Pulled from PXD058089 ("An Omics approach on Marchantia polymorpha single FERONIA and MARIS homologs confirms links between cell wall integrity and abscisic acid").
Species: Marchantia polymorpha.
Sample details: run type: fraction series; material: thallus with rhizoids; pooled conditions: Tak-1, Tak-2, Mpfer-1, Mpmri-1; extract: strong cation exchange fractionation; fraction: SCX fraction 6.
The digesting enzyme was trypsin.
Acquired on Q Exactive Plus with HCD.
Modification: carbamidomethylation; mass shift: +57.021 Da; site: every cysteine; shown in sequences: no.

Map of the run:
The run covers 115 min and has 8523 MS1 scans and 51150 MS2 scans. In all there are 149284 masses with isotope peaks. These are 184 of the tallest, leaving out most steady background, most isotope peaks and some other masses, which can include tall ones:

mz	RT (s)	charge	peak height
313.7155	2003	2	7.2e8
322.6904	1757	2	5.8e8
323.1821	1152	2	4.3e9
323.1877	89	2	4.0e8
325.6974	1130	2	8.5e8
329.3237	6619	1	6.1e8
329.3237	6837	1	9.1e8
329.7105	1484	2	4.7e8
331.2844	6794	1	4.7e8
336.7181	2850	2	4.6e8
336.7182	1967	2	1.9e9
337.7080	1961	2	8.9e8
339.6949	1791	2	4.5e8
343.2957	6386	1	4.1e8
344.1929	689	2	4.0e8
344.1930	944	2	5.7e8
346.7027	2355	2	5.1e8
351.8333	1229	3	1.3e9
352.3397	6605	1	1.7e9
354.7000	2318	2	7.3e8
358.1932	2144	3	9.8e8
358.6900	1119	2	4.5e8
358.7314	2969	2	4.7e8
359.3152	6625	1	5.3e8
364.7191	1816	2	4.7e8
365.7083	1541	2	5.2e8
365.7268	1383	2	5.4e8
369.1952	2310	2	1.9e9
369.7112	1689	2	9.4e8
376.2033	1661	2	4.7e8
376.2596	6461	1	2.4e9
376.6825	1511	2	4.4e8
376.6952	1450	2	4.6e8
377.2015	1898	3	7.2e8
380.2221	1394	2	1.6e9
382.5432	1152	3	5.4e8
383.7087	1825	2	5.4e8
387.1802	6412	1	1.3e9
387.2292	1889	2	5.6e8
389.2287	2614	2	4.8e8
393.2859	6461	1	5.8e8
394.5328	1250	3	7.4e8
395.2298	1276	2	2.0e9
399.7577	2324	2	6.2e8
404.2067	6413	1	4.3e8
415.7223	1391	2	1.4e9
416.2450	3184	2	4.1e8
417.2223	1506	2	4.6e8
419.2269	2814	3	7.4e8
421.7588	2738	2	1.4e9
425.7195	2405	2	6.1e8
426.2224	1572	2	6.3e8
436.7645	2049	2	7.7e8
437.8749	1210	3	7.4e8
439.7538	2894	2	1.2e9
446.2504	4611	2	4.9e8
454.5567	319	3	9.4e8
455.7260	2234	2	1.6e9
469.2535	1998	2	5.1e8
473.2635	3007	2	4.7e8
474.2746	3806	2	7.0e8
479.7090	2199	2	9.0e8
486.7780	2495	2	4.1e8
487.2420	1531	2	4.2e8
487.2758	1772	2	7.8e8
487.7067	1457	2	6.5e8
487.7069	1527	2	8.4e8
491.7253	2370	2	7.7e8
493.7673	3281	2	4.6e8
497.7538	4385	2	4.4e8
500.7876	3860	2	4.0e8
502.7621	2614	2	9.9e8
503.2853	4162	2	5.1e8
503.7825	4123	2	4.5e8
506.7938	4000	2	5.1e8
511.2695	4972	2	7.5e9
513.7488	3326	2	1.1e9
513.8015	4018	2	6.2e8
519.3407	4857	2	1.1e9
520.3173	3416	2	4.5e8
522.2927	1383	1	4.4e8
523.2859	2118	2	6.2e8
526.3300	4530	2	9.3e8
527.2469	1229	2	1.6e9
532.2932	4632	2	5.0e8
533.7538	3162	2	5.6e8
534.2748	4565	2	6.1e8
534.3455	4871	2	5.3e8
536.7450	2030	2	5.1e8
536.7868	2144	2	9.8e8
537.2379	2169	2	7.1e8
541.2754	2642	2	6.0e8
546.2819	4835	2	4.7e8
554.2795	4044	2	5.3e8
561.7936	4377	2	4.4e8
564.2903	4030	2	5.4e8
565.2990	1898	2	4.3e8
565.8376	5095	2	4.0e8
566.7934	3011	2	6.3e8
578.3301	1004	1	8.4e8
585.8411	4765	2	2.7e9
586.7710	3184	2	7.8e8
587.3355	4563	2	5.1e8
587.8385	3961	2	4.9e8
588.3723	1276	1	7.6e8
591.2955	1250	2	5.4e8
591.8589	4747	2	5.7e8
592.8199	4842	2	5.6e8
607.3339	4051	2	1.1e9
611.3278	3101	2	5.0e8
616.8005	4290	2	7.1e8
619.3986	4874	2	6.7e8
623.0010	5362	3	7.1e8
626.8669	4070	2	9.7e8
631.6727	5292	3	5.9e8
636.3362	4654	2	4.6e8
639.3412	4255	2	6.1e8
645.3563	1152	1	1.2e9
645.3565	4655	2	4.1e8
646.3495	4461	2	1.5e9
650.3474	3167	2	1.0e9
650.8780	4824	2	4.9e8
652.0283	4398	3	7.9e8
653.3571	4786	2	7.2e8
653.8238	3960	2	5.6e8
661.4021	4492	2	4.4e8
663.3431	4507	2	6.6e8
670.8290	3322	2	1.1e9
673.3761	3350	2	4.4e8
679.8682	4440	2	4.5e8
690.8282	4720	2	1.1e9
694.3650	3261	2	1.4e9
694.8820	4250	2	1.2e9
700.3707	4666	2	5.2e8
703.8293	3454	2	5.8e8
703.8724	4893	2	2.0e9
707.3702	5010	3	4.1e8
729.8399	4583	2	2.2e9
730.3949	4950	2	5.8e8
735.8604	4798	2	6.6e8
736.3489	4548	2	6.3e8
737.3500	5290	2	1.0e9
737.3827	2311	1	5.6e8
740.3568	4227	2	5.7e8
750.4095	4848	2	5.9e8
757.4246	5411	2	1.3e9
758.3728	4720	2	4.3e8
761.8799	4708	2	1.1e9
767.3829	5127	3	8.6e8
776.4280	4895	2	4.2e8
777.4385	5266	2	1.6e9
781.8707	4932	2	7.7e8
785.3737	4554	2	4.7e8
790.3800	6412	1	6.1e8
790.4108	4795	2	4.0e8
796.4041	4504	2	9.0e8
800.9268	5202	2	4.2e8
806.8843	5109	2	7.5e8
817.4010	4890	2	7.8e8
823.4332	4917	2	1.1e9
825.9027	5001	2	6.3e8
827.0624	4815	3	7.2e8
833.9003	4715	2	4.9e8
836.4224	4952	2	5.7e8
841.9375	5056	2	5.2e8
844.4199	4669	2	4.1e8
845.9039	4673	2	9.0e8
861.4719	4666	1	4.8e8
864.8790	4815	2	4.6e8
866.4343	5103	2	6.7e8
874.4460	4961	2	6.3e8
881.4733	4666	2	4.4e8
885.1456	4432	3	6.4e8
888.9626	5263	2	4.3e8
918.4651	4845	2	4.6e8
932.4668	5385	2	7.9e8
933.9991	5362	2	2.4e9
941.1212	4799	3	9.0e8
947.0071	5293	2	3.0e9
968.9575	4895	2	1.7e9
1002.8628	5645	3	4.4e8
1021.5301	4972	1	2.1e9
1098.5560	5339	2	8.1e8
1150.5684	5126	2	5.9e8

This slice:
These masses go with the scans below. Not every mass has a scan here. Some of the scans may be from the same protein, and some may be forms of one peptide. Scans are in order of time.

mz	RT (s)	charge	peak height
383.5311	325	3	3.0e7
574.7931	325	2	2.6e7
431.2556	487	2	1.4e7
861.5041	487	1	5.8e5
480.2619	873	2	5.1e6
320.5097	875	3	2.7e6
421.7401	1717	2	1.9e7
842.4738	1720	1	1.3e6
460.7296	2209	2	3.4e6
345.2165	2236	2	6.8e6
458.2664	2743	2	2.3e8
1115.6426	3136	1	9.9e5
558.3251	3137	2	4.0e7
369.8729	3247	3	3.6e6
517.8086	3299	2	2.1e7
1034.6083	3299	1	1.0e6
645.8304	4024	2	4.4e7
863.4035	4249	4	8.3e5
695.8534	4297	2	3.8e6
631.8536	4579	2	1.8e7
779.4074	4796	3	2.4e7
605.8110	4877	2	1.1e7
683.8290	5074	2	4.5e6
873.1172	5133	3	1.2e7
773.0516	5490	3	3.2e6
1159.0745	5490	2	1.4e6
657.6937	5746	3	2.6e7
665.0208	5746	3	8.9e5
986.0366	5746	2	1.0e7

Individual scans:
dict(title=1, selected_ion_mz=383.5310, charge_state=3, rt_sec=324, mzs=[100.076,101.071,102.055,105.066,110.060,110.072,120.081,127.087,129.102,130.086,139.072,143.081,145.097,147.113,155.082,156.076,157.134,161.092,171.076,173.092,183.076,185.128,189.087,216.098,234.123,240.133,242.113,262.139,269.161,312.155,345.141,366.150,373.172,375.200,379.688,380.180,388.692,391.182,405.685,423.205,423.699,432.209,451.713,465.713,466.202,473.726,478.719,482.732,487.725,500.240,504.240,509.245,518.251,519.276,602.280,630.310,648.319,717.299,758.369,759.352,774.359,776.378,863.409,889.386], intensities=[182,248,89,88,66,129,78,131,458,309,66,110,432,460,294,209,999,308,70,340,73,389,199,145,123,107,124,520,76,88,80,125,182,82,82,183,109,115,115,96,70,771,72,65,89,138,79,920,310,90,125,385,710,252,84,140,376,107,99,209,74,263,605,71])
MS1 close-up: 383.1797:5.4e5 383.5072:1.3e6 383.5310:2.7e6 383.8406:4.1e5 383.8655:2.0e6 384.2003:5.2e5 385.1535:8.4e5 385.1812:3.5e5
Explained peaks: {"a2+": 157.134, "y8++": 482.732, "y7++": 432.209, "y9++": 518.251, "y7+": 863.409, "y2+": 262.139, "y1+": 147.113, "y1-H2O+": 129.102, "internal AT-CO": 145.097, "b2+": 185.128, "y9-H2O++": 509.245, "y5+": 648.319, "internal AT": 173.092, "y1-NH3+": 130.086, "internal TS-CO": 161.092, "internal AT-H2O": 155.082, "y6+": 776.378, "y4+": 519.276, "immonium Q": 101.071, "y6-NH3+": 759.352, "internal TS": 189.087, "y6-NH3++": 380.180, "y3-H2O+": 373.172, "internal SQ": 216.098, "b6+": 630.310, "y8-H2O++": 473.726, "y3+": 391.182, "y6++": 388.692, "y6-H2O+": 758.369, "y7-H2O++": 423.205, "immonium E": 102.055, "y6-H2O++": 379.688, "internal SQE": 345.141, "y7-NH3++": 423.699, "internal TS-H2O": 171.076}
Rank 1: LATSQEKEDK
ID confidence: 99%
Protein: tripeptidyl-peptidase II (MARPO_0069s0029, A0A2R6WPB9)

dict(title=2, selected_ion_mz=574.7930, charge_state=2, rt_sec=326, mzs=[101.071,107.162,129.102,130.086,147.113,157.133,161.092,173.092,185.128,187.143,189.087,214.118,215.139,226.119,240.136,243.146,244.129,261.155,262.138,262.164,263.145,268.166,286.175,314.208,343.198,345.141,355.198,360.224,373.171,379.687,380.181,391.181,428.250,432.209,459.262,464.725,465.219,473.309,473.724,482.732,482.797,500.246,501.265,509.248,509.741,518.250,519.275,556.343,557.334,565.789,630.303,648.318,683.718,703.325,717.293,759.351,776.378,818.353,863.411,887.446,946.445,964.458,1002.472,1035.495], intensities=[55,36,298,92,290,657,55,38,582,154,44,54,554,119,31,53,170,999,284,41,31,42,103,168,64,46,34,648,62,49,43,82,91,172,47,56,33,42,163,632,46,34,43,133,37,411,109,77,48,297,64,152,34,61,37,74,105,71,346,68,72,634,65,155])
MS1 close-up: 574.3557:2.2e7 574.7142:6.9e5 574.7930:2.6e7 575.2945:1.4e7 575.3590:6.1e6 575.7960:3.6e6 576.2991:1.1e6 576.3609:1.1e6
The same neutral mass as scan 1, in a different charge state and at about the same time. The peaks in common include that scan's y3+, y4+, y5+, y6+, y7+, y7++, y8++ and y9++.
Explained peaks: {"a2+": 157.133, "y8+": 964.458, "y8++": 482.732, "b2+": 185.128, "y9++": 518.250, "y7+": 863.411, "y1-H2O+": 129.102, "precursor-H2O++": 565.789, "y1+": 147.113, "y2+": 262.138, "y7++": 432.209, "y2-H2O+": 244.129, "y8-H2O++": 473.724, "y9+": 1035.495, "y5+": 648.318, "y9-H2O++": 509.248, "y4+": 519.275, "y6+": 776.378, "b3+": 286.175, "y1-NH3+": 130.086, "y3+": 391.181, "y6-NH3+": 759.351, "y8-H2O+": 946.445, "b8+": 887.446, "b9+": 1002.472, "b6+": 630.303, "y3-H2O+": 373.171, "internal TS-CO": 161.092, "immonium Q": 101.071, "y6-H2O++": 379.687, "internal SQE": 345.141, "internal TS": 189.087, "b5+": 501.265, "y6-NH3++": 380.181, "b3-H2O+": 268.166, "internal AT": 173.092, "y9-NH3++": 509.741, "b4-H2O+": 355.198}
Rank 1: LATSQEKEDK
ID confidence: 99%
Protein: tripeptidyl-peptidase II (MARPO_0069s0029, A0A2R6WPB9)

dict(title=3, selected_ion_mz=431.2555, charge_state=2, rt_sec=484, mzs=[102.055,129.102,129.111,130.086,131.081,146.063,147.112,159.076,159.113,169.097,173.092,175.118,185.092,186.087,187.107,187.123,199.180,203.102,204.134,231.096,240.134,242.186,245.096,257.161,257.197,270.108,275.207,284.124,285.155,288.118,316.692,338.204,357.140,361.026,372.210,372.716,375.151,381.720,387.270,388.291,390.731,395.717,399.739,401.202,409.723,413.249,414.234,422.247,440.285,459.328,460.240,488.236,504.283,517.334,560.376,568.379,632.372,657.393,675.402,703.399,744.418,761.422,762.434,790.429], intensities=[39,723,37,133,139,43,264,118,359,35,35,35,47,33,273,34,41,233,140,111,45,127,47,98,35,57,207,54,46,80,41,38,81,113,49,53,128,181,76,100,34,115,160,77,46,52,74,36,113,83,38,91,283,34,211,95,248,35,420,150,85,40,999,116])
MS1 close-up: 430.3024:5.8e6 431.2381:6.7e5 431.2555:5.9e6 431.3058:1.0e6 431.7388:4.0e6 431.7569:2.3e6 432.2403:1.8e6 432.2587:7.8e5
Explained peaks: {"y7+": 762.434, "y1-H2O+": 129.102, "y6+": 675.402, "a2+": 159.113, "b2+": 187.107, "y1+": 147.112, "y5+": 560.376, "y2+": 275.207, "y7++": 381.720, "y1-NH3+": 130.086, "internal SDTA": 375.151, "internal LK": 242.186, "y3+": 388.291, "y7-H2O+": 744.418, "y4+": 459.328, "internal DTA": 288.118, "internal DTAL": 401.202, "internal DTA-H2O": 270.108, "b3-H2O+": 284.124, "y7-H2O++": 372.716, "y6++": 338.204, "precursor-H2O++": 422.247, "internal TA": 173.092, "y2-H2O+": 257.197, "y6-H2O+": 657.393, "b2-H2O+": 169.097}
Rank 1: VSDTALKK
ID confidence: 99%
Protein: tripeptidyl-peptidase II (MARPO_0069s0029, A0A2R6WPB9)

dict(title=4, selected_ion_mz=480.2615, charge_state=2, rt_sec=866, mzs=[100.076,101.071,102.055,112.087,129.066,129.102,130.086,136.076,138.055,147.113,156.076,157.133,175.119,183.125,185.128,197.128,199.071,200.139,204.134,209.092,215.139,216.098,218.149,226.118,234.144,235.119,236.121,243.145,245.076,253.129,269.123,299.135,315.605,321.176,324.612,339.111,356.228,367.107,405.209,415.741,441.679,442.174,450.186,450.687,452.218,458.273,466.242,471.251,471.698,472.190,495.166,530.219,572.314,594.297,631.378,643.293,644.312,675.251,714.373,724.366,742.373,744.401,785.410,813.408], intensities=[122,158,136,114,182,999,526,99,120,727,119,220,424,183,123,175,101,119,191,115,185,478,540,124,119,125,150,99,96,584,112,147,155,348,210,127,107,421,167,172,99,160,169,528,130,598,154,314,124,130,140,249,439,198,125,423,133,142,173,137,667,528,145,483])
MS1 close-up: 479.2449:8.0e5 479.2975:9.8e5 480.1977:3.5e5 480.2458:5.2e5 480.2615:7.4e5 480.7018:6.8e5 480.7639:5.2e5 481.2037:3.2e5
Explained peaks: {"y1-H2O+": 129.102, "y1+": 147.113, "b6+": 742.373, "y2+": 218.149, "y1-NH3+": 130.086, "b7+": 813.408, "precursor-H2O++": 471.251, "b4+": 530.219, "a6+": 714.373, "y7++": 415.741, "a7+": 785.410, "b6-H2O+": 724.366, "a1+": 102.055, "y2-H2O+": 200.139, "immonium R-NH3": 112.087, "b2-NH3+": 269.123}
Rank 1: EREDLVAK
ID confidence: 95%
Protein: tripeptidyl-peptidase II (MARPO_0069s0029, A0A2R6WPB9)

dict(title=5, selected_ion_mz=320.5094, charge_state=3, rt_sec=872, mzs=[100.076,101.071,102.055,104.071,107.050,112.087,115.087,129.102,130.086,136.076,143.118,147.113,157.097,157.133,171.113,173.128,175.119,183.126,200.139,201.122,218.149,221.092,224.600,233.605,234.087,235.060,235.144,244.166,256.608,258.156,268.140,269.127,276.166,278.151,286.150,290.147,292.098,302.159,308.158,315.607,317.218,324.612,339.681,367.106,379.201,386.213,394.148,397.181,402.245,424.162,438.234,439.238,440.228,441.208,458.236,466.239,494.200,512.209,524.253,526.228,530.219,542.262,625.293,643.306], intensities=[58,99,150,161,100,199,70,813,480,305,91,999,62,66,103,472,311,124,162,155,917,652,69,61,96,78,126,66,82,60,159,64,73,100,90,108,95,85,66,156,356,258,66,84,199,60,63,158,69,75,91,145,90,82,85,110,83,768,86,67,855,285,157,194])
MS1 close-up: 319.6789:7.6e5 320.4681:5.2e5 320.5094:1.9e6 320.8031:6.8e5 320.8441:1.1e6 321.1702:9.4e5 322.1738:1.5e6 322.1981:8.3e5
The same neutral mass as scan 4, at another charge and at about the same time. Recurring here: scan 4's b4+, y1+ and y2+.
Explained peaks: {"y1+": 147.113, "y2+": 218.149, "b4+": 530.219, "y1-H2O+": 129.102, "b4-H2O+": 512.209, "y1-NH3+": 130.086, "y3+": 317.218, "immonium R-NH3": 112.087, "b5+": 643.306, "y2-H2O+": 200.139, "b2-H2O+": 268.140, "b3-H2O+": 397.181, "b5-H2O+": 625.293, "y2-NH3+": 201.122, "a1+": 102.055, "internal VA": 171.113, "internal VA-CO": 143.118, "b2+": 286.150, "b4-H2O++": 256.608, "b2-NH3+": 269.127, "a2+": 258.156}
Rank 1: EREDLVAK
ID confidence: 99%
Protein: tripeptidyl-peptidase II (MARPO_0069s0029, A0A2R6WPB9)

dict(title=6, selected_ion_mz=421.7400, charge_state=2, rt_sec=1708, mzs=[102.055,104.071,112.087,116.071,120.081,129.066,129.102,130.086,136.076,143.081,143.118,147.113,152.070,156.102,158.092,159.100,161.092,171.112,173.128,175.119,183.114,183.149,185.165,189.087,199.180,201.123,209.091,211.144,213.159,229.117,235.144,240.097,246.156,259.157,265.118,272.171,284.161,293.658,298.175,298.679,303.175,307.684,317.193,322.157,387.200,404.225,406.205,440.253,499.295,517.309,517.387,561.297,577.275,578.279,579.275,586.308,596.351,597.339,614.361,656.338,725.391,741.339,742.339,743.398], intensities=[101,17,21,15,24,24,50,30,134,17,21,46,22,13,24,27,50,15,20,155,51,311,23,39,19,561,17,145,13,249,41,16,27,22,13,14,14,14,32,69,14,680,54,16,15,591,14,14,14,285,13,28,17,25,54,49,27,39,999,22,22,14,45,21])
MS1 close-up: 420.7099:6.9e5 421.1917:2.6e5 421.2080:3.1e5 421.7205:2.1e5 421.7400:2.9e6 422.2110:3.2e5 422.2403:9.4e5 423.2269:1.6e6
Explained peaks: {"y6+": 614.361, "y6++": 307.684, "y4+": 404.225, "a2+": 201.123, "internal PL-CO": 183.149, "y5+": 517.309, "b2+": 229.117, "y1+": 175.119, "internal PL": 211.144, "immonium E": 102.055, "y6-H2O++": 298.679, "y3+": 317.193, "y6-NH3+": 597.339, "a3+": 298.175, "y2+": 246.156, "y6-H2O+": 596.351, "y1-NH3+": 158.092, "y7-H2O+": 725.391, "y5++": 259.157, "immonium R-NH3": 112.087, "y7+": 743.398, "internal AA": 143.081, "y4-NH3+": 387.200, "y5-H2O+": 499.295, "internal PLSAA": 440.253}
Rank 1: VEPLSAAR
ID confidence: 99%
Protein: tripeptidyl-peptidase II (MARPO_0069s0029, A0A2R6WPB9)

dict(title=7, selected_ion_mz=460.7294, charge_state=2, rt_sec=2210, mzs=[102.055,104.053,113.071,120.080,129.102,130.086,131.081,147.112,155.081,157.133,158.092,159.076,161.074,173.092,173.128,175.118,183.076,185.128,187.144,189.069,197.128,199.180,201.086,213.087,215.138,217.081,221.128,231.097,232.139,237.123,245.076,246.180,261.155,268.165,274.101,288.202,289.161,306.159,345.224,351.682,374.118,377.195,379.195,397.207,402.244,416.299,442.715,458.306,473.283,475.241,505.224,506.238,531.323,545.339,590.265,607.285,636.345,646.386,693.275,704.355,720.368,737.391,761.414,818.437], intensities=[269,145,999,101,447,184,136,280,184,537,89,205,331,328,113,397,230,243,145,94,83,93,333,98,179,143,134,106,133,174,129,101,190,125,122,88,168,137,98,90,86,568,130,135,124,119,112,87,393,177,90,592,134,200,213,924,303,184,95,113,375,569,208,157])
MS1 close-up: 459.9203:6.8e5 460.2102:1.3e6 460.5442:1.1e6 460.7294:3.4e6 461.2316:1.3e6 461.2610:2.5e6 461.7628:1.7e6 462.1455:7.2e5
Explained peaks: {"y5+": 607.285, "y4+": 506.238, "y3+": 377.195, "y1+": 175.118, "y6+": 720.368, "b2+": 201.086, "a2+": 173.092, "a1+": 102.055, "b2-H2O+": 183.076, "immonium M": 104.053, "y2+": 306.159, "b4-H2O+": 397.207, "y6-H2O++": 351.682, "y1-NH3+": 158.092}
Rank 1: EALTEAMR
ID confidence: 99%
Protein: tripeptidyl-peptidase II (MARPO_0069s0029, A0A2R6WPB9)

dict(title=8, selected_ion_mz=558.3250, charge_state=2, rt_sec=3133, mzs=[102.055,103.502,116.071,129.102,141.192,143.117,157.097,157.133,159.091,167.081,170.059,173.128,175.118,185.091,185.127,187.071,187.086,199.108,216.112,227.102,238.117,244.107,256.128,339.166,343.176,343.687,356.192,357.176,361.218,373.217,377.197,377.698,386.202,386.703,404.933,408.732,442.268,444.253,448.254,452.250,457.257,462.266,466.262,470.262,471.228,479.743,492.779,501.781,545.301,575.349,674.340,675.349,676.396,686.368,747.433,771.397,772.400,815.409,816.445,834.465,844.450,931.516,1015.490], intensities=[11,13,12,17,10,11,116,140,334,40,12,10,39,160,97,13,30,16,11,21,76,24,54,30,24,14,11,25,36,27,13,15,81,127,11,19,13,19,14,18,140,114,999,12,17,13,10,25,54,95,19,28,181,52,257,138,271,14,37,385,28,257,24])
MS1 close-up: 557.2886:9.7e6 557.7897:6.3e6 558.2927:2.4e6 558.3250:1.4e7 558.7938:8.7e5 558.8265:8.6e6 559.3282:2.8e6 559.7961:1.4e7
Explained peaks: {"y9++": 466.262, "y8+": 834.465, "y7+": 747.433, "y9+": 931.516, "y6+": 676.396, "internal PS": 185.091, "a2+": 157.133, "y9-H2O++": 457.257, "y4+": 462.266, "b2+": 185.127, "y5+": 575.349, "internal APS-H2O": 238.117, "internal APS": 256.128, "internal PS-H2O": 167.081, "y1+": 175.118, "y3+": 361.218, "y10++": 501.781, "internal PSAT": 357.176, "y8-H2O++": 408.732, "y4-H2O+": 444.253, "internal PSATL": 470.262, "y10-H2O++": 492.779}
Rank 1: LAPSATLTSVR
ID confidence: 99%
Protein: tripeptidyl-peptidase II (MARPO_0069s0029, A0A2R6WPB9)
Another precursor seems to contribute: VGWPETAPTR, charge 2, m/z 557.29; its peaks: b2+ 157.097, b3+ 343.176, y3+ 373.217, y5+ 545.301, y6+ 674.340, y7+ 771.397

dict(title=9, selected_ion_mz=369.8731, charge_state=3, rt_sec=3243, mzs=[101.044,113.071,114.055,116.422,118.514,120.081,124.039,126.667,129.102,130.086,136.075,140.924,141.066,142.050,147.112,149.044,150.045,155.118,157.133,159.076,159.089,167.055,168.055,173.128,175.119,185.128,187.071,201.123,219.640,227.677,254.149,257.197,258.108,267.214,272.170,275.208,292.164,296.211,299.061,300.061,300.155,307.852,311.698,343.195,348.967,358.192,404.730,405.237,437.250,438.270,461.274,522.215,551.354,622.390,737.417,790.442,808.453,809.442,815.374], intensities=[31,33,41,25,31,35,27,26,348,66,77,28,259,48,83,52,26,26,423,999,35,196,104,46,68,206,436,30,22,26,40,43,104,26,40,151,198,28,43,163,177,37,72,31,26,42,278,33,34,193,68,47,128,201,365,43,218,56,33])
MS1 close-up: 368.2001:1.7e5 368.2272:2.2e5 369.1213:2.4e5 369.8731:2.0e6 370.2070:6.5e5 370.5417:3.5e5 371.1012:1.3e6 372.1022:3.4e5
Explained peaks: {"a2+": 159.076, "b2+": 187.071, "internal AL-CO": 157.133, "y6+": 737.417, "y1-H2O+": 129.102, "y7++": 404.730, "y7+": 808.453, "internal AL": 185.128, "y5+": 622.390, "internal YK": 292.164, "y3+": 438.270, "b3+": 300.155, "y2+": 275.208, "y4+": 551.354, "internal ADA": 258.108, "y1+": 147.112, "immonium Y": 136.075, "y5++": 311.698, "y8++": 461.274, "y1-NH3+": 130.086, "y7-H2O+": 790.442, "y2-H2O+": 257.197, "y8+++": 307.852, "y3++": 219.640}
Rank 1: DALADALYKK
ID confidence: 99%
Protein: tripeptidyl-peptidase II (MARPO_0069s0029, A0A2R6WPB9)

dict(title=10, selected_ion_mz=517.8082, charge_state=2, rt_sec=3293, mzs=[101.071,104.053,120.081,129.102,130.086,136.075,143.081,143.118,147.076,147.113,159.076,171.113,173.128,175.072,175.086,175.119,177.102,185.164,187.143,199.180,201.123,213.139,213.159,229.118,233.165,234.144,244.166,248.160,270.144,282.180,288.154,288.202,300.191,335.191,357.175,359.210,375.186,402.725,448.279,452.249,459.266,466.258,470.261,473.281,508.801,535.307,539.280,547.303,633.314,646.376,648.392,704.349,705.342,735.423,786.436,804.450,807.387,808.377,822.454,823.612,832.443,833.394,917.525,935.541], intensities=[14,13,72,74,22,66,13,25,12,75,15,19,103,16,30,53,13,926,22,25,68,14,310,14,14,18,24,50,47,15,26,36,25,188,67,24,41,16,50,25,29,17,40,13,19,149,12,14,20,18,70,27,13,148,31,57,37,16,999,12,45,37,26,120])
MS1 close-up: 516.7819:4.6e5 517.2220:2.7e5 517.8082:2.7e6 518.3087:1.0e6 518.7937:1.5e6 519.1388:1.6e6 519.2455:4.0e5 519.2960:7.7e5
Explained peaks: {"y8+": 822.454, "a2+": 185.164, "b2+": 213.159, "y3+": 335.191, "y5+": 535.307, "y7+": 735.423, "y9+": 935.541, "internal LS-CO": 173.128, "y1+": 147.113, "y1-H2O+": 129.102, "y6+": 648.392, "internal LS": 201.123, "y8-H2O+": 804.450, "y4+": 448.279, "y2+": 248.160, "internal LSS-H2O": 270.144, "internal SSLS": 375.186, "y9-H2O++": 459.266, "internal LSS": 288.154, "y9-H2O+": 917.525, "b3+": 300.191, "y7-H2O++": 359.210, "y1-NH3+": 130.086, "precursor-H2O++": 508.801, "y8-H2O++": 402.725, "internal SS": 175.072, "b3-H2O+": 282.180, "internal SS-CO": 147.076}
Rank 1: VLSSLSISTK
ID confidence: 99%
Protein: tripeptidyl-peptidase II (MARPO_0069s0029, A0A2R6WPB9)

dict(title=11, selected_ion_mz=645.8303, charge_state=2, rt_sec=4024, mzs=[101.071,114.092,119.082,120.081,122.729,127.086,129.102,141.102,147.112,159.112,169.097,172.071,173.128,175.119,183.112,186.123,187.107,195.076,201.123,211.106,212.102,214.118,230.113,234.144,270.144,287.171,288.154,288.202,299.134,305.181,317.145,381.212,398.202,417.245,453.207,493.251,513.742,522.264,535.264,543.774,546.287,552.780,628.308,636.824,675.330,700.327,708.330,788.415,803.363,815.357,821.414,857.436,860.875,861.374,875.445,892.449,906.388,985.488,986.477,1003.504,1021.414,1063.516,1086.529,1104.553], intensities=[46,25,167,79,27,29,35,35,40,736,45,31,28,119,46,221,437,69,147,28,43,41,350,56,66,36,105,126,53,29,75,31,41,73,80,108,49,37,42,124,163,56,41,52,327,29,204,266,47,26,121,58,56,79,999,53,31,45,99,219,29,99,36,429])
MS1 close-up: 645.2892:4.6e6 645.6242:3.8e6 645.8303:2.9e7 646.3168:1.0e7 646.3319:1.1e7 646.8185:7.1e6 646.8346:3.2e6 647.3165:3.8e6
Explained peaks: {"y7+": 875.445, "a2+": 159.112, "b2+": 187.107, "y9+": 1104.553, "internal TQ": 230.113, "y5+": 675.330, "y6+": 788.415, "y8+": 1003.504, "y4+": 546.287, "internal VT": 201.123, "y2+": 288.202, "y9-H2O++": 543.774, "y1+": 175.119, "y8-H2O++": 493.251, "b3+": 288.154, "y8-NH3+": 986.477, "internal TQS": 317.145, "y3+": 417.245, "b3-H2O+": 270.144, "y7-H2O+": 857.436, "y9++": 552.780, "internal TQS-H2O": 299.134, "precursor-H2O++": 636.824, "immonium Q": 101.071, "internal VT-H2O": 183.112, "y8-H2O+": 985.488, "b2-H2O+": 169.097, "internal TQ-H2O": 212.102, "b4-H2O+": 398.202, "internal VT-CO": 173.128}
Rank 1: SVTQSLEEEIR
ID confidence: 99%
Protein: tripeptidyl-peptidase II (MARPO_0069s0029, A0A2R6WPB9)
Another precursor seems to contribute: EVGNALGEAFER, charge 2, m/z 646.32; its peaks: y4+ 522.264, y6+ 708.330, y7+ 821.414, y8+ 892.449, y10+ 1063.516

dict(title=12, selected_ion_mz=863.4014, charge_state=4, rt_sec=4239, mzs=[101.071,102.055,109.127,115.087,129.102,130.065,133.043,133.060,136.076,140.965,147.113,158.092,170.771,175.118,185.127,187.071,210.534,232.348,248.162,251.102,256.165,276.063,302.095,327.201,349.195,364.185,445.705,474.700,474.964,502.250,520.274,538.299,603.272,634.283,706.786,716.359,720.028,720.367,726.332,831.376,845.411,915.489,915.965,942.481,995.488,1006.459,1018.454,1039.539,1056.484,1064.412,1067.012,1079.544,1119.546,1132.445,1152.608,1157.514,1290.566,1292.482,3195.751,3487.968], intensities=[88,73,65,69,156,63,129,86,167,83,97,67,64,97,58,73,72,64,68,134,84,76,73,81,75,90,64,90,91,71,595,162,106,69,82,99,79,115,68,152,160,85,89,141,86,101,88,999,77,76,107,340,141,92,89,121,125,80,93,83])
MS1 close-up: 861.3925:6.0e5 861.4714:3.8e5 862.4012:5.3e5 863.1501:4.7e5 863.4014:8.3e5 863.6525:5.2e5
Explained peaks: {"y9+": 1039.539, "y9++": 520.274, "y19++": 1079.544, "immonium Y": 136.076, "internal PPQSK": 538.299, "y1-H2O+": 129.102, "b8+": 831.376, "y8+": 942.481, "internal SY": 251.102, "immonium C(cam)": 133.043, "y19+++ iso1": 720.367, "b6+": 603.272, "b7+": 716.359, "y1+": 147.113, "internal LSY": 364.185, "y10+": 1152.608, "immonium Q": 101.071, "y17++": 995.488, "y16++": 915.489, "b12+": 1292.482, "y19+++": 720.028, "internal DC": 276.063, "internal DGE": 302.095, "internal GE": 187.071, "immonium E": 102.055, "y4+": 502.250}
Rank 1: GSTKNDLDGEDCPACSQLSYVIPPQSKPEEK as its M+1 isotope
ID confidence: 90%
Protein: tripeptidyl-peptidase II (MARPO_0069s0029, A0A2R6WPB9)

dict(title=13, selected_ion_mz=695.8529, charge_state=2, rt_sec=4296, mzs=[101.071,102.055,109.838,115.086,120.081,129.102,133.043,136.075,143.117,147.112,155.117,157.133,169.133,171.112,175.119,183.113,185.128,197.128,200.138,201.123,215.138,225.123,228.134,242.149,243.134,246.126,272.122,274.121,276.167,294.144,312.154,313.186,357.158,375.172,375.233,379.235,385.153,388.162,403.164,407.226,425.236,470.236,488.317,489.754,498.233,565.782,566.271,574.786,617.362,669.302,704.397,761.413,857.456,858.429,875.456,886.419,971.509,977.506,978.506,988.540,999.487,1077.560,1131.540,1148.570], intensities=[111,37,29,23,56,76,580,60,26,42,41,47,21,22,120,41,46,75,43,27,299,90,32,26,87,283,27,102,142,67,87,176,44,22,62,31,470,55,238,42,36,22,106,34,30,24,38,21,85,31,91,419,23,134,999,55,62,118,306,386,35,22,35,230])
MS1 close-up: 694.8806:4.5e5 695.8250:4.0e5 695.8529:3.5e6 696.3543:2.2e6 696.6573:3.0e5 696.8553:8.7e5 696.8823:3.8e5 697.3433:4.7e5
Explained peaks: {"y8+": 875.456, "immonium C(cam)": 133.043, "b3-H2O+": 385.153, "y7+": 761.413, "y9+": 988.540, "a2+": 215.138, "internal LC-CO": 246.126, "b3+": 403.164, "y10+": 1148.570, "y2+": 276.167, "y8-NH3+": 858.429, "y1+": 175.119, "y4+": 488.317, "internal LC": 274.121, "y6+": 704.397, "b2-H2O+": 225.123, "b2+": 243.134, "y5+": 617.362, "y9-NH3+": 971.509, "y3+": 375.233, "internal CIN": 388.162, "internal IN-CO": 200.138, "internal VT-H2O": 183.113, "y10-NH3++": 566.271, "a1+": 102.055, "y10-NH3+": 1131.540, "internal IN": 228.134, "b6-H2O+": 669.302, "b4-H2O+": 498.233, "internal VT": 201.123, "y10-H2O++": 565.782, "a3+": 375.172, "y10++": 574.786}
Rank 1: ELCINGSELVTR
ID confidence: 99%
Protein: tripeptidyl-peptidase II (MARPO_0069s0029, A0A2R6WPB9)

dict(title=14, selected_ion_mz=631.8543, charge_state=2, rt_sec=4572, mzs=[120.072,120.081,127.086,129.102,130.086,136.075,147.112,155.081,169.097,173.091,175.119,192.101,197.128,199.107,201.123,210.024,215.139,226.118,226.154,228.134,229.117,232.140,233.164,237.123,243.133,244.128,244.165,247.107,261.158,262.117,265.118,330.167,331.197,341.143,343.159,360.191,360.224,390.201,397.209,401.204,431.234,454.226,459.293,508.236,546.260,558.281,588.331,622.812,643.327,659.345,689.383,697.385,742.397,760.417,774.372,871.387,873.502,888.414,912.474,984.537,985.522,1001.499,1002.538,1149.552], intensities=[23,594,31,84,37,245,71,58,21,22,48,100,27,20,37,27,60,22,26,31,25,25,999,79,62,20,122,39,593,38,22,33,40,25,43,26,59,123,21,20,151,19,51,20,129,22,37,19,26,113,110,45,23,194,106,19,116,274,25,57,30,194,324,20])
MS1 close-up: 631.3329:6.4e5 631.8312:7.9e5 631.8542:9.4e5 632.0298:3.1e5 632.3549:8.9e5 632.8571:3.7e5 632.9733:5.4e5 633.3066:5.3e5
Explained peaks: {"a2+": 233.164, "immonium F": 120.081, "b2+": 261.158, "b9+": 1002.538, "y7+": 760.417, "b3+": 390.201, "y8+": 873.502, "y6+": 689.383, "y1-H2O+": 129.102, "y1+": 147.112, "internal IE": 243.133, "internal IE-CO": 215.139, "y3+": 360.224, "internal AT-H2O": 155.081, "b9-H2O+": 984.537, "y4+": 459.293, "y1-NH3+": 130.086, "y5+": 588.331, "internal EV-CO": 201.123, "internal TEV": 330.167, "y9-NH3+": 985.522, "internal EV": 229.117, "y7-H2O+": 742.397, "internal AT": 173.091, "y2-NH3+": 244.128, "internal ATEV": 401.204}
Rank 1: FIELATEVVNK
ID confidence: 99%
Protein: tripeptidyl-peptidase II (MARPO_0069s0029, A0A2R6WPB9)

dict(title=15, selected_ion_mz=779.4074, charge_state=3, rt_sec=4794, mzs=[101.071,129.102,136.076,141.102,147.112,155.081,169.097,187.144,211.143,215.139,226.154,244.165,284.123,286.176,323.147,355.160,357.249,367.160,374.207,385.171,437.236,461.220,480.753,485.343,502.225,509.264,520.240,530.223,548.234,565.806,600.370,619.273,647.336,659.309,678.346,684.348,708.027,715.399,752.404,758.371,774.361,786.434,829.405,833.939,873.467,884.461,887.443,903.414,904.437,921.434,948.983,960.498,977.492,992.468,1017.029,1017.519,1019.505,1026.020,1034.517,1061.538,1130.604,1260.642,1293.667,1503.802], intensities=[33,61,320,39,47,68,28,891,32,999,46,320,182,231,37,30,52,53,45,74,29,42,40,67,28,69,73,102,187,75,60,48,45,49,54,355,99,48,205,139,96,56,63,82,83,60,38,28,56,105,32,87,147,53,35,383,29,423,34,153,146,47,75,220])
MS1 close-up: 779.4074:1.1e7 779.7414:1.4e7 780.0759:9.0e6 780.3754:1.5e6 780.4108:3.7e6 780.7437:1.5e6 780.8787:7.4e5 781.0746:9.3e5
Explained peaks: {"b2+": 215.139, "a2+": 187.144, "y19++": 1026.020, "y10+": 1017.519, "y19+++": 684.348, "immonium Y": 136.076, "y2+": 244.165, "b3+": 286.176, "y14+": 1503.802, "y14++": 752.404, "internal PGETY": 548.234, "internal PGE": 284.123, "y20++": 1061.538, "y18++": 977.492, "y11+": 1130.604, "y20+++": 708.027, "y9+": 960.498, "y8+": 873.467, "y15++": 833.939, "y12+": 1293.667, "y11++": 565.806, "internal PGET": 385.171, "y10++": 509.264, "internal PG": 155.081, "y4+": 485.343, "y1-H2O+": 129.102, "y16++": 884.461, "y5+": 600.370, "y7+": 786.434, "y3+": 357.249, "y6+": 715.399, "y1+": 147.112, "y2-H2O+": 226.154, "y12++": 647.336, "internal YPL": 374.207, "y9++": 480.753, "internal AP-CO": 141.102, "y17++": 948.983, "internal PL": 211.143, "internal APGE": 355.160, "y8++": 437.236, "internal AP": 169.097}
Rank 1: TLAPGETYPLYLGSSADDKLPK
ID confidence: 99%
Protein: tripeptidyl-peptidase II (MARPO_0069s0029, A0A2R6WPB9)

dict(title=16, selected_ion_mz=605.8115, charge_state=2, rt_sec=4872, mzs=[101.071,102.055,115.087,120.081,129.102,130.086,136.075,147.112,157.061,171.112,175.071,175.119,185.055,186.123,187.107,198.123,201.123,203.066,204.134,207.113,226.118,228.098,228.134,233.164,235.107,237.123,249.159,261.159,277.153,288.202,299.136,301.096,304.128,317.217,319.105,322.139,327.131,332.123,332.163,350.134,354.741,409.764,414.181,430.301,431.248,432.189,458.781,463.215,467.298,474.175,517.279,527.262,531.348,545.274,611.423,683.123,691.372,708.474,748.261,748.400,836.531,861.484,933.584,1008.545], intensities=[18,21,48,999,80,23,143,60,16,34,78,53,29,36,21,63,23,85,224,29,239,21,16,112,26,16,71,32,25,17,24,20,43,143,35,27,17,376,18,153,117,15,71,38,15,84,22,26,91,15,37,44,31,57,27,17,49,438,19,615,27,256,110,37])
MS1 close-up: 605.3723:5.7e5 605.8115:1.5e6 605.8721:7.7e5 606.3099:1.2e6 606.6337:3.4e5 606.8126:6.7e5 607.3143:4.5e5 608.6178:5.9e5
Explained peaks: {"immonium F": 120.081, "y7+": 748.400, "b3-H2O+": 332.123, "y8+": 861.484, "y2+": 204.134, "b3+": 350.134, "y3+": 317.217, "internal FL-CO": 233.164, "b2+": 203.066, "internal LGCT": 432.189, "y1-H2O+": 129.102, "a2+": 175.071, "y1+": 147.112, "y6+": 691.372, "y4+": 430.301, "y9+": 1008.545, "y2-H2O+": 186.123, "internal GCT": 319.105, "internal LG": 171.112, "internal FL": 261.159, "y5+": 531.348, "internal SF-CO": 207.113, "b2-H2O+": 185.055, "a3+": 322.139, "b4+": 463.215, "internal SF": 235.107, "y1-NH3+": 130.086, "y2-NH3+": 187.107, "internal GCT-H2O": 301.096, "y8++": 431.248}
Rank 1: DSFLGCTLIGK
ID confidence: 99%
Protein: tripeptidyl-peptidase II (MARPO_0069s0029, A0A2R6WPB9)

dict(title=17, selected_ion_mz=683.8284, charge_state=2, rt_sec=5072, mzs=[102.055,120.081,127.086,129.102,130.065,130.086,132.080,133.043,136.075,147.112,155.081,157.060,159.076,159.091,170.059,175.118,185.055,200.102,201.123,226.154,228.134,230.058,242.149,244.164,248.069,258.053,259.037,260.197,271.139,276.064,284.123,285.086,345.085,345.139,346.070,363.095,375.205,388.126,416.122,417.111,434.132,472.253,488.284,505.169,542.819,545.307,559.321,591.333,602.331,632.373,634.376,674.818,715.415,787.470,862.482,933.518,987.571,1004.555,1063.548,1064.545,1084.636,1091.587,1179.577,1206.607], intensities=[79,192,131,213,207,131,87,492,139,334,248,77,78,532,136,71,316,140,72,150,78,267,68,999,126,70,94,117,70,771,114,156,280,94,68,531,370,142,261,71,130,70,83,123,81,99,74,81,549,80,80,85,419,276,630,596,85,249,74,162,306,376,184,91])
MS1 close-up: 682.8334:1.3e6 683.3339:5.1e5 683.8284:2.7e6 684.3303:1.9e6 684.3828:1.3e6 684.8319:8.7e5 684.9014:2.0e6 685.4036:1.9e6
Explained peaks: {"y2+": 244.164, "b2+": 276.064, "y8+": 862.482, "y9+": 933.518, "y6+": 602.331, "b3+": 363.095, "a1+": 133.043, "y7+": 715.415, "y11+": 1091.587, "y3+": 375.205, "y1+": 147.112, "b3-H2O+": 345.085, "b4-H2O+": 416.122, "y10+": 1004.555, "y1-H2O+": 129.102, "immonium F": 120.081, "y2-H2O+": 226.154, "y1-NH3+": 130.086, "b4+": 434.132, "a2+": 248.069, "b5+": 505.169, "y5+": 545.307, "internal DSAA": 345.139, "y12+": 1206.607, "precursor-H2O++": 674.818, "y4+": 488.284, "internal SA": 159.076, "internal LGG": 228.134, "b2-H2O+": 258.053}
Rank 1: CDSAAFLGGLMPK
ID confidence: 99%
Protein: tripeptidyl-peptidase II (MARPO_0069s0029, A0A2R6WPB9)

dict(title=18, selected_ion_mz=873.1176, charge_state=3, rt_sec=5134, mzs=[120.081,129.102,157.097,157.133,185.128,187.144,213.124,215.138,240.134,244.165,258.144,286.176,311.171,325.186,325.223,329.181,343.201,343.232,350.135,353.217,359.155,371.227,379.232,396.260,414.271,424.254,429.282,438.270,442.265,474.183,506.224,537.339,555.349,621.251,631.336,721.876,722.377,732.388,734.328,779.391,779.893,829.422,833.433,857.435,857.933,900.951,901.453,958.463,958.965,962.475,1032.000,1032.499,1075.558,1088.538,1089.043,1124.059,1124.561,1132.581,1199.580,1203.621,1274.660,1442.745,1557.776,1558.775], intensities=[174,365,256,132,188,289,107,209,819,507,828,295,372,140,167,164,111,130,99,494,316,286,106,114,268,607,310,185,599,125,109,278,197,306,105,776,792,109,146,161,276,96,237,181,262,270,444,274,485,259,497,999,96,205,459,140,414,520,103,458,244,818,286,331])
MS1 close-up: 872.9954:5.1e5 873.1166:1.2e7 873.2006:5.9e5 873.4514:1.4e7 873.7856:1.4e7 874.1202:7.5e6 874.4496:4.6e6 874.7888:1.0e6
Explained peaks: {"y21++ iso1": 1032.499, "b3+": 258.144, "b3-H2O+": 240.134, "y15+": 1442.745, "y15++ iso1": 722.377, "y15++": 721.876, "b5-H2O+": 424.254, "b5+": 442.265, "y11+": 1132.581, "y2+": 244.165, "y21++": 1032.000, "b4-H2O+": 353.217, "y20++ iso1": 958.965, "y22++ iso1": 1089.043, "y12+": 1203.621, "y19++ iso1": 901.453, "internal PAAA": 311.171, "a2+": 129.102, "y16+ iso1": 1558.775, "internal DSGV": 359.155, "y4+": 429.282, "internal TIA": 286.176, "internal TI-CO": 187.144, "b4+": 371.227, "y16+": 1557.776, "b6-H2O+": 537.339, "y16++ iso1": 779.893, "y20++": 958.463, "y19++": 900.951, "a5+": 414.271, "y18++ iso1": 857.933, "y9+": 962.475, "b2+": 157.097, "y13+": 1274.660, "y8+": 833.433, "internal TI": 215.138, "y22++": 1088.538, "b6+": 555.349, "internal IA": 185.128, "y18++": 857.435, "immonium F": 120.081, "y16++": 779.391, "y23++": 1124.059, "internal IA-CO": 157.133, "a4+": 343.232, "y7+": 732.388, "y6+": 631.336, "internal FDS": 350.135, "y10+": 1075.558}
Rank 1: GVTIAIFDSGVDPAAAGLETTSDGKPK
ID confidence: 99%
Protein: tripeptidyl-peptidase II (MARPO_0069s0029, A0A2R6WPB9)

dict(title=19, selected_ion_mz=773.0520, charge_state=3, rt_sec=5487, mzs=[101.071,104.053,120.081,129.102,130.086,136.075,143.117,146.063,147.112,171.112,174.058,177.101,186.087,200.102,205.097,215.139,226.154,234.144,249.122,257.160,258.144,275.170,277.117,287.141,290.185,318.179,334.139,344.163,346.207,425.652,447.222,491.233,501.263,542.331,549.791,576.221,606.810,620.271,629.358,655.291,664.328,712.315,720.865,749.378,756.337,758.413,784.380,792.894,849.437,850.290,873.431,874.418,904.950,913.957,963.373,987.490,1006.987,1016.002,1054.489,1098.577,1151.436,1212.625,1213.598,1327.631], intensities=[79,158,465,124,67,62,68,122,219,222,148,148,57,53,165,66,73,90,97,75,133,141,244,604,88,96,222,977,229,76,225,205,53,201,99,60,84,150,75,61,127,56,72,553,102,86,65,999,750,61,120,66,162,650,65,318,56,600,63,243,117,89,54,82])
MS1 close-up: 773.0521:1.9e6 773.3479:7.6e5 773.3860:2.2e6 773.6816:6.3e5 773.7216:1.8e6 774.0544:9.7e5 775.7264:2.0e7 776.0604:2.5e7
Explained peaks: {"y15++": 792.894, "b3+": 344.163, "y16++": 849.437, "y17++": 913.957, "b2+": 287.141, "y19++": 1016.002, "y14++": 749.378, "immonium F": 120.081, "y18++": 987.490, "internal FE": 277.117, "y10+": 1098.577, "y3+": 346.207, "internal LGFE": 447.222, "internal GFE": 334.139, "internal LG": 171.112, "y1+": 147.112, "b4+": 491.233, "y5+": 542.331, "internal GF": 205.097, "y17-H2O++": 904.950, "immonium M": 104.053, "b5+": 620.271, "internal GF-CO": 177.101, "b1+": 174.058, "y2+": 275.170, "y2-NH3+": 258.144, "y12++": 664.328, "y1-H2O+": 129.102, "a1+": 146.063, "y8+": 873.431, "y10++": 549.791, "internal FE-CO": 249.122, "internal LGF": 318.179, "y11+": 1212.625, "y11++": 606.810, "y12+": 1327.631, "immonium Q": 101.071, "y2-H2O+": 257.160, "y6+": 629.358, "internal PK": 226.154, "y13++": 720.865, "internal LG-CO": 143.117, "y1-NH3+": 130.086, "y15-NH3++": 784.380, "y19-H2O++": 1006.987, "y9++": 501.263, "internal AQ": 200.102}
Rank 1: (+42.01)-MLGFELSGLDNPKDESPVAQK
ID confidence: 99%
Protein: tripeptidyl-peptidase II (MARPO_0069s0029, A0A2R6WPB9)

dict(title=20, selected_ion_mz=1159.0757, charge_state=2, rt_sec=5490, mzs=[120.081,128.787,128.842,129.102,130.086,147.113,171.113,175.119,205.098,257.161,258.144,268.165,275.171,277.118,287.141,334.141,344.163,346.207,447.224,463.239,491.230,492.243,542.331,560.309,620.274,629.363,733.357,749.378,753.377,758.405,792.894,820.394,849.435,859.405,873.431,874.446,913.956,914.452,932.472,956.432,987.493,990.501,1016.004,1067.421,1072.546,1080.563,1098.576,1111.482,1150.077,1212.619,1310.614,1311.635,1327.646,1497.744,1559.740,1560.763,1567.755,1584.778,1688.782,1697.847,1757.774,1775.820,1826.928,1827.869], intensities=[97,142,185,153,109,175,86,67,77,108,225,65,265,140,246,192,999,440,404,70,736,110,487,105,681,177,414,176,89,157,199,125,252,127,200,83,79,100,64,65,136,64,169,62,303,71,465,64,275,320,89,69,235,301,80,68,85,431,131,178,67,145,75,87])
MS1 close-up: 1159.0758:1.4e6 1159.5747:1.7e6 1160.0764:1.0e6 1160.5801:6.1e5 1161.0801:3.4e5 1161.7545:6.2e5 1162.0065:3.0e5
Same neutral mass as scan 19, at another charge and at about the same time. Shared peaks include that scan's y11+, y12+, y14++, y15++, y16++, y17++, y18++ and y19++.
Explained peaks: {"b3+": 344.163, "b4+": 491.230, "b5+": 620.274, "y5+": 542.331, "y10+": 1098.576, "y3+": 346.207, "y15+": 1584.778, "b6+": 733.357, "internal LGFE": 447.224, "y11+": 1212.619, "y20++": 1072.546, "y14+": 1497.744, "precursor-H2O++": 1150.077, "y2+": 275.171, "y16++": 849.435, "b2+": 287.141, "y12+": 1327.646, "y2-NH3+": 258.144, "y8+": 873.431, "y15++": 792.894, "internal GFE": 334.141, "y6+": 629.363, "y14++": 749.378, "y1+": 147.113, "y19++": 1016.004, "y7+": 758.405, "y1-H2O+": 129.102, "b16+": 1775.820, "internal FE": 277.118, "y18++": 987.493, "b15+": 1688.782, "b8-H2O+": 859.405, "b7+": 820.394, "y1-NH3+": 130.086, "y2-H2O+": 257.161, "y17++ iso1": 914.452, "immonium F": 120.081, "y12-NH3+": 1310.614, "internal LG": 171.113, "y15-NH3+": 1567.755, "b14+": 1559.740, "y17++": 913.956, "internal GF": 205.098, "y17+": 1826.928, "y10-H2O+": 1080.563, "a4+": 463.239, "internal PVA": 268.165, "b9+": 990.501}
Rank 1: (+42.01)-MLGFELSGLDNPKDESPVAQK
ID confidence: 99%
Protein: tripeptidyl-peptidase II (MARPO_0069s0029, A0A2R6WPB9)

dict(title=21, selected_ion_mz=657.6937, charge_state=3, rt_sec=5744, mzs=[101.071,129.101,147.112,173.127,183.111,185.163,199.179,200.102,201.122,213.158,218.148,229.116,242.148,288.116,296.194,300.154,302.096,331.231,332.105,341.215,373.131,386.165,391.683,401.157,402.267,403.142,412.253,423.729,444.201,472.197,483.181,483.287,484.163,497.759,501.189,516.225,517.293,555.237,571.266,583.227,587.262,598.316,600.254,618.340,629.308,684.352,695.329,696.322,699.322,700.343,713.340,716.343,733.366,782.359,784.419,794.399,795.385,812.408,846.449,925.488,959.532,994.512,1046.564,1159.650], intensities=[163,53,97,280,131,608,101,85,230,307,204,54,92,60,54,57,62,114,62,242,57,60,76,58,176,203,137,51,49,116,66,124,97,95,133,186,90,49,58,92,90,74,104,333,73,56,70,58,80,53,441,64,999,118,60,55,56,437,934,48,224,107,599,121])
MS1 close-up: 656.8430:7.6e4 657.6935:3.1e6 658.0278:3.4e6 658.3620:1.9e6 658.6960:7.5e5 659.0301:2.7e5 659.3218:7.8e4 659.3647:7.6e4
Explained peaks: {"y7+": 733.366, "y8+": 846.449, "a2+": 185.163, "y10+": 1046.564, "b7+": 713.340, "b8+": 812.408, "y6+": 618.340, "b2+": 213.158, "b3+": 341.215, "y2-NH3+": 201.122, "y9+": 959.532, "y2+": 218.148, "internal DTDA": 403.142, "y4+": 402.267, "immonium Q": 101.071, "b4+": 412.253, "b5+": 483.287, "y11+": 1159.650, "y3+": 331.231, "b10-H2O+": 994.512, "y1+": 147.112, "internal IQ": 242.148, "y5+": 517.293, "internal QA": 200.102, "b6+": 598.316, "b7-H2O+": 695.329, "y7-NH3+": 716.343, "internal ADD": 302.096, "internal DTD": 332.105, "internal TDA": 288.116, "internal QAAD": 386.165, "internal DAL": 300.154, "internal AADD": 373.131, "b8-NH3+": 795.385, "b8-H2O+": 794.399, "internal ID": 229.116, "y1-H2O+": 129.101, "y8++": 423.729, "b9+": 925.488}
Rank 1: VIQAADDVISLIDTDALAK
ID confidence: 99%
Protein: tripeptidyl-peptidase II (MARPO_0069s0029, A0A2R6WPB9)

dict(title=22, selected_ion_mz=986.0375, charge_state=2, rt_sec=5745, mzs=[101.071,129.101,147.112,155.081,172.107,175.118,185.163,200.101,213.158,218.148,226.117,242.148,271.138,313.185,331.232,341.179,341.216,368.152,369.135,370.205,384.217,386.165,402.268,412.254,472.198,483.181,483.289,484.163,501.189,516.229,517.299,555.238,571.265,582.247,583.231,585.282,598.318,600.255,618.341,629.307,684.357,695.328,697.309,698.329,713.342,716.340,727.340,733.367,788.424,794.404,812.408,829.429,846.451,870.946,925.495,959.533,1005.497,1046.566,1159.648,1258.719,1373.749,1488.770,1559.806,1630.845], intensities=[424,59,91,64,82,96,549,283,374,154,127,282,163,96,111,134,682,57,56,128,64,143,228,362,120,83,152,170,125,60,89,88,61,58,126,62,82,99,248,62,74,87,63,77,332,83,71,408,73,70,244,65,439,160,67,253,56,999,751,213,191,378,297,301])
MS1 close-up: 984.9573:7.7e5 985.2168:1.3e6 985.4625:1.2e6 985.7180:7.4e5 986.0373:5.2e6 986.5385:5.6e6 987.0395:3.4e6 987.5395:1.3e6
Same neutral mass as scan 21, in a different charge state and at about the same time. The peaks in common include scan 21's y4+, y5+, y6+, y7+, y8+, y9+, y10+ and y11+.
Explained peaks: {"y10+": 1046.566, "y11+": 1159.648, "b3+": 341.216, "a2+": 185.163, "y8+": 846.451, "immonium Q": 101.071, "y7+": 733.367, "y14+": 1488.770, "b2+": 213.158, "b4+": 412.254, "b7+": 713.342, "y16+": 1630.845, "y15+": 1559.806, "internal QA": 200.101, "internal IQ": 242.148, "y9+": 959.533, "y6+": 618.341, "b8+": 812.408, "y4+": 402.268, "y12+": 1258.719, "y13+": 1373.749, "internal QAA": 271.138, "y17-H2O++": 870.946, "y2+": 218.148, "b5+": 483.289, "internal QAAD": 386.165, "y3+": 331.232, "internal IQA": 313.185, "y1+": 147.112, "y5+": 517.299, "b7-H2O+": 695.328, "y7-NH3+": 716.340, "b6+": 598.318, "internal QA-CO": 172.107, "b8-H2O+": 794.404, "b9+": 925.495, "y8-NH3+": 829.429, "y1-H2O+": 129.101}
Rank 1: VIQAADDVISLIDTDALAK
ID confidence: 99%
Protein: tripeptidyl-peptidase II (MARPO_0069s0029, A0A2R6WPB9)

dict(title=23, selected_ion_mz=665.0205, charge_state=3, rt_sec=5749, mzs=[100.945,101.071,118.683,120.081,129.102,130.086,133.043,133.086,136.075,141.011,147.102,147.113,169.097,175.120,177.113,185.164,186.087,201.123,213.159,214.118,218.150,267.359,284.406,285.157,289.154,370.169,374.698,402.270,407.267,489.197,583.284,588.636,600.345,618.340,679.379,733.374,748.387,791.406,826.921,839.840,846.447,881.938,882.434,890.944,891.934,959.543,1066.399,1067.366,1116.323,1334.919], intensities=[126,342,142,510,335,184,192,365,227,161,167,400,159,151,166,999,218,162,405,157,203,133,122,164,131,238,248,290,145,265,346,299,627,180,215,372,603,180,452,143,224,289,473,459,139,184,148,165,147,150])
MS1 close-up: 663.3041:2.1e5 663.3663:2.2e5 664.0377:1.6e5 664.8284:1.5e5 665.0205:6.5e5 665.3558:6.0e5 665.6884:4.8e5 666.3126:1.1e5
Relative to scan 22, the neutral mass is about 21.98 Da heavier. Recurring here: scan 22's b2+, y1+, y2+, y4+, y6+, y7+, y8+ and y9+.
Explained peaks: {"a2+": 185.164, "y6-H2O+": 600.345, "y17-NH3++": 882.434, "y17++": 890.944, "y16++": 826.921, "b2+": 213.159, "y1+": 147.113, "y7+": 733.374, "immonium Q": 101.071, "y1-H2O+": 129.102, "y4+": 402.270, "y17-H2O++": 881.938, "y8+": 846.447, "y2+": 218.150, "y9+": 959.543, "y1-NH3+": 130.086, "y15++": 791.406, "y6+": 618.340, "y2-NH3+": 201.123}
Rank 1: VIQAADDVISLIDTDALAK with a sodium ion in place of a proton (+21.982 Da); the site is not settled
ID confidence: 90%
Protein: tripeptidyl-peptidase II (MARPO_0069s0029, A0A2R6WPB9)

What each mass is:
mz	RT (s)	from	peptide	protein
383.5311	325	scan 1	LATSQEKEDK	tripeptidyl-peptidase II (A0A2R6WPB9)
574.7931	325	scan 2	LATSQEKEDK	tripeptidyl-peptidase II (A0A2R6WPB9)
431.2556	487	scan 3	VSDTALKK	tripeptidyl-peptidase II (A0A2R6WPB9)
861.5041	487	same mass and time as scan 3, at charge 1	VSDTALKK	tripeptidyl-peptidase II (A0A2R6WPB9)
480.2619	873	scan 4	EREDLVAK	tripeptidyl-peptidase II (A0A2R6WPB9)
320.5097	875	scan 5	EREDLVAK	tripeptidyl-peptidase II (A0A2R6WPB9)
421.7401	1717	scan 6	VEPLSAAR	tripeptidyl-peptidase II (A0A2R6WPB9)
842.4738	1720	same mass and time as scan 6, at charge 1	VEPLSAAR	tripeptidyl-peptidase II (A0A2R6WPB9)
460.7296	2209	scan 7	EALTEAMR	tripeptidyl-peptidase II (A0A2R6WPB9)
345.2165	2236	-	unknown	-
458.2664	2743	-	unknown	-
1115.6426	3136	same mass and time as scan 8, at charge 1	LAPSATLTSVR	tripeptidyl-peptidase II (A0A2R6WPB9)
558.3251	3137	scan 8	LAPSATLTSVR	tripeptidyl-peptidase II (A0A2R6WPB9)
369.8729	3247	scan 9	DALADALYKK	tripeptidyl-peptidase II (A0A2R6WPB9)
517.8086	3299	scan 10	VLSSLSISTK	tripeptidyl-peptidase II (A0A2R6WPB9)
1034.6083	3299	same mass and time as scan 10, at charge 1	VLSSLSISTK	tripeptidyl-peptidase II (A0A2R6WPB9)
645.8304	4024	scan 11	SVTQSLEEEIR	tripeptidyl-peptidase II (A0A2R6WPB9)
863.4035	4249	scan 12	GSTKNDLDGEDCPACSQLSYVIPPQSKPEEK as its M+1 isotope	tripeptidyl-peptidase II (A0A2R6WPB9)
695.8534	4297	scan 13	ELCINGSELVTR	tripeptidyl-peptidase II (A0A2R6WPB9)
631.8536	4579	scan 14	FIELATEVVNK	tripeptidyl-peptidase II (A0A2R6WPB9)
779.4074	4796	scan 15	TLAPGETYPLYLGSSADDKLPK	tripeptidyl-peptidase II (A0A2R6WPB9)
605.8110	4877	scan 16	DSFLGCTLIGK	tripeptidyl-peptidase II (A0A2R6WPB9)
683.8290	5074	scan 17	CDSAAFLGGLMPK	tripeptidyl-peptidase II (A0A2R6WPB9)
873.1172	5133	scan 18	GVTIAIFDSGVDPAAAGLETTSDGKPK	tripeptidyl-peptidase II (A0A2R6WPB9)
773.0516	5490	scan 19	(+42.01)-MLGFELSGLDNPKDESPVAQK	tripeptidyl-peptidase II (A0A2R6WPB9)
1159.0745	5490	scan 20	(+42.01)-MLGFELSGLDNPKDESPVAQK	tripeptidyl-peptidase II (A0A2R6WPB9)
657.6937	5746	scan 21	VIQAADDVISLIDTDALAK	tripeptidyl-peptidase II (A0A2R6WPB9)
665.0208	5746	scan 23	VIQAADDVISLIDTDALAK and a sodium ion in place of a proton (+21.982 Da), position not fixed by the fragments	tripeptidyl-peptidase II (A0A2R6WPB9)
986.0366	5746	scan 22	VIQAADDVISLIDTDALAK	tripeptidyl-peptidase II (A0A2R6WPB9)

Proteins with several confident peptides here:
- Scans 1, 2, 3, 4, 5, 6, 7, 8, 9, 10, 11, 12, 13, 14, 15, 16, 17, 18, 19, 20, 21, 22 and 23: 18 peptides of tripeptidyl-peptidase II (MARPO_0069s0029, A0A2R6WPB9). These scans cover residues 1-34, 53-79, 160-167, 179-194, 364-374, 796-807, 819-829, 839-846, 976-1008, 1017-1047, 1059-1069, 1075-1084, 1115-1124, 1127-1145 and 1170-1179 of its 1331 residues.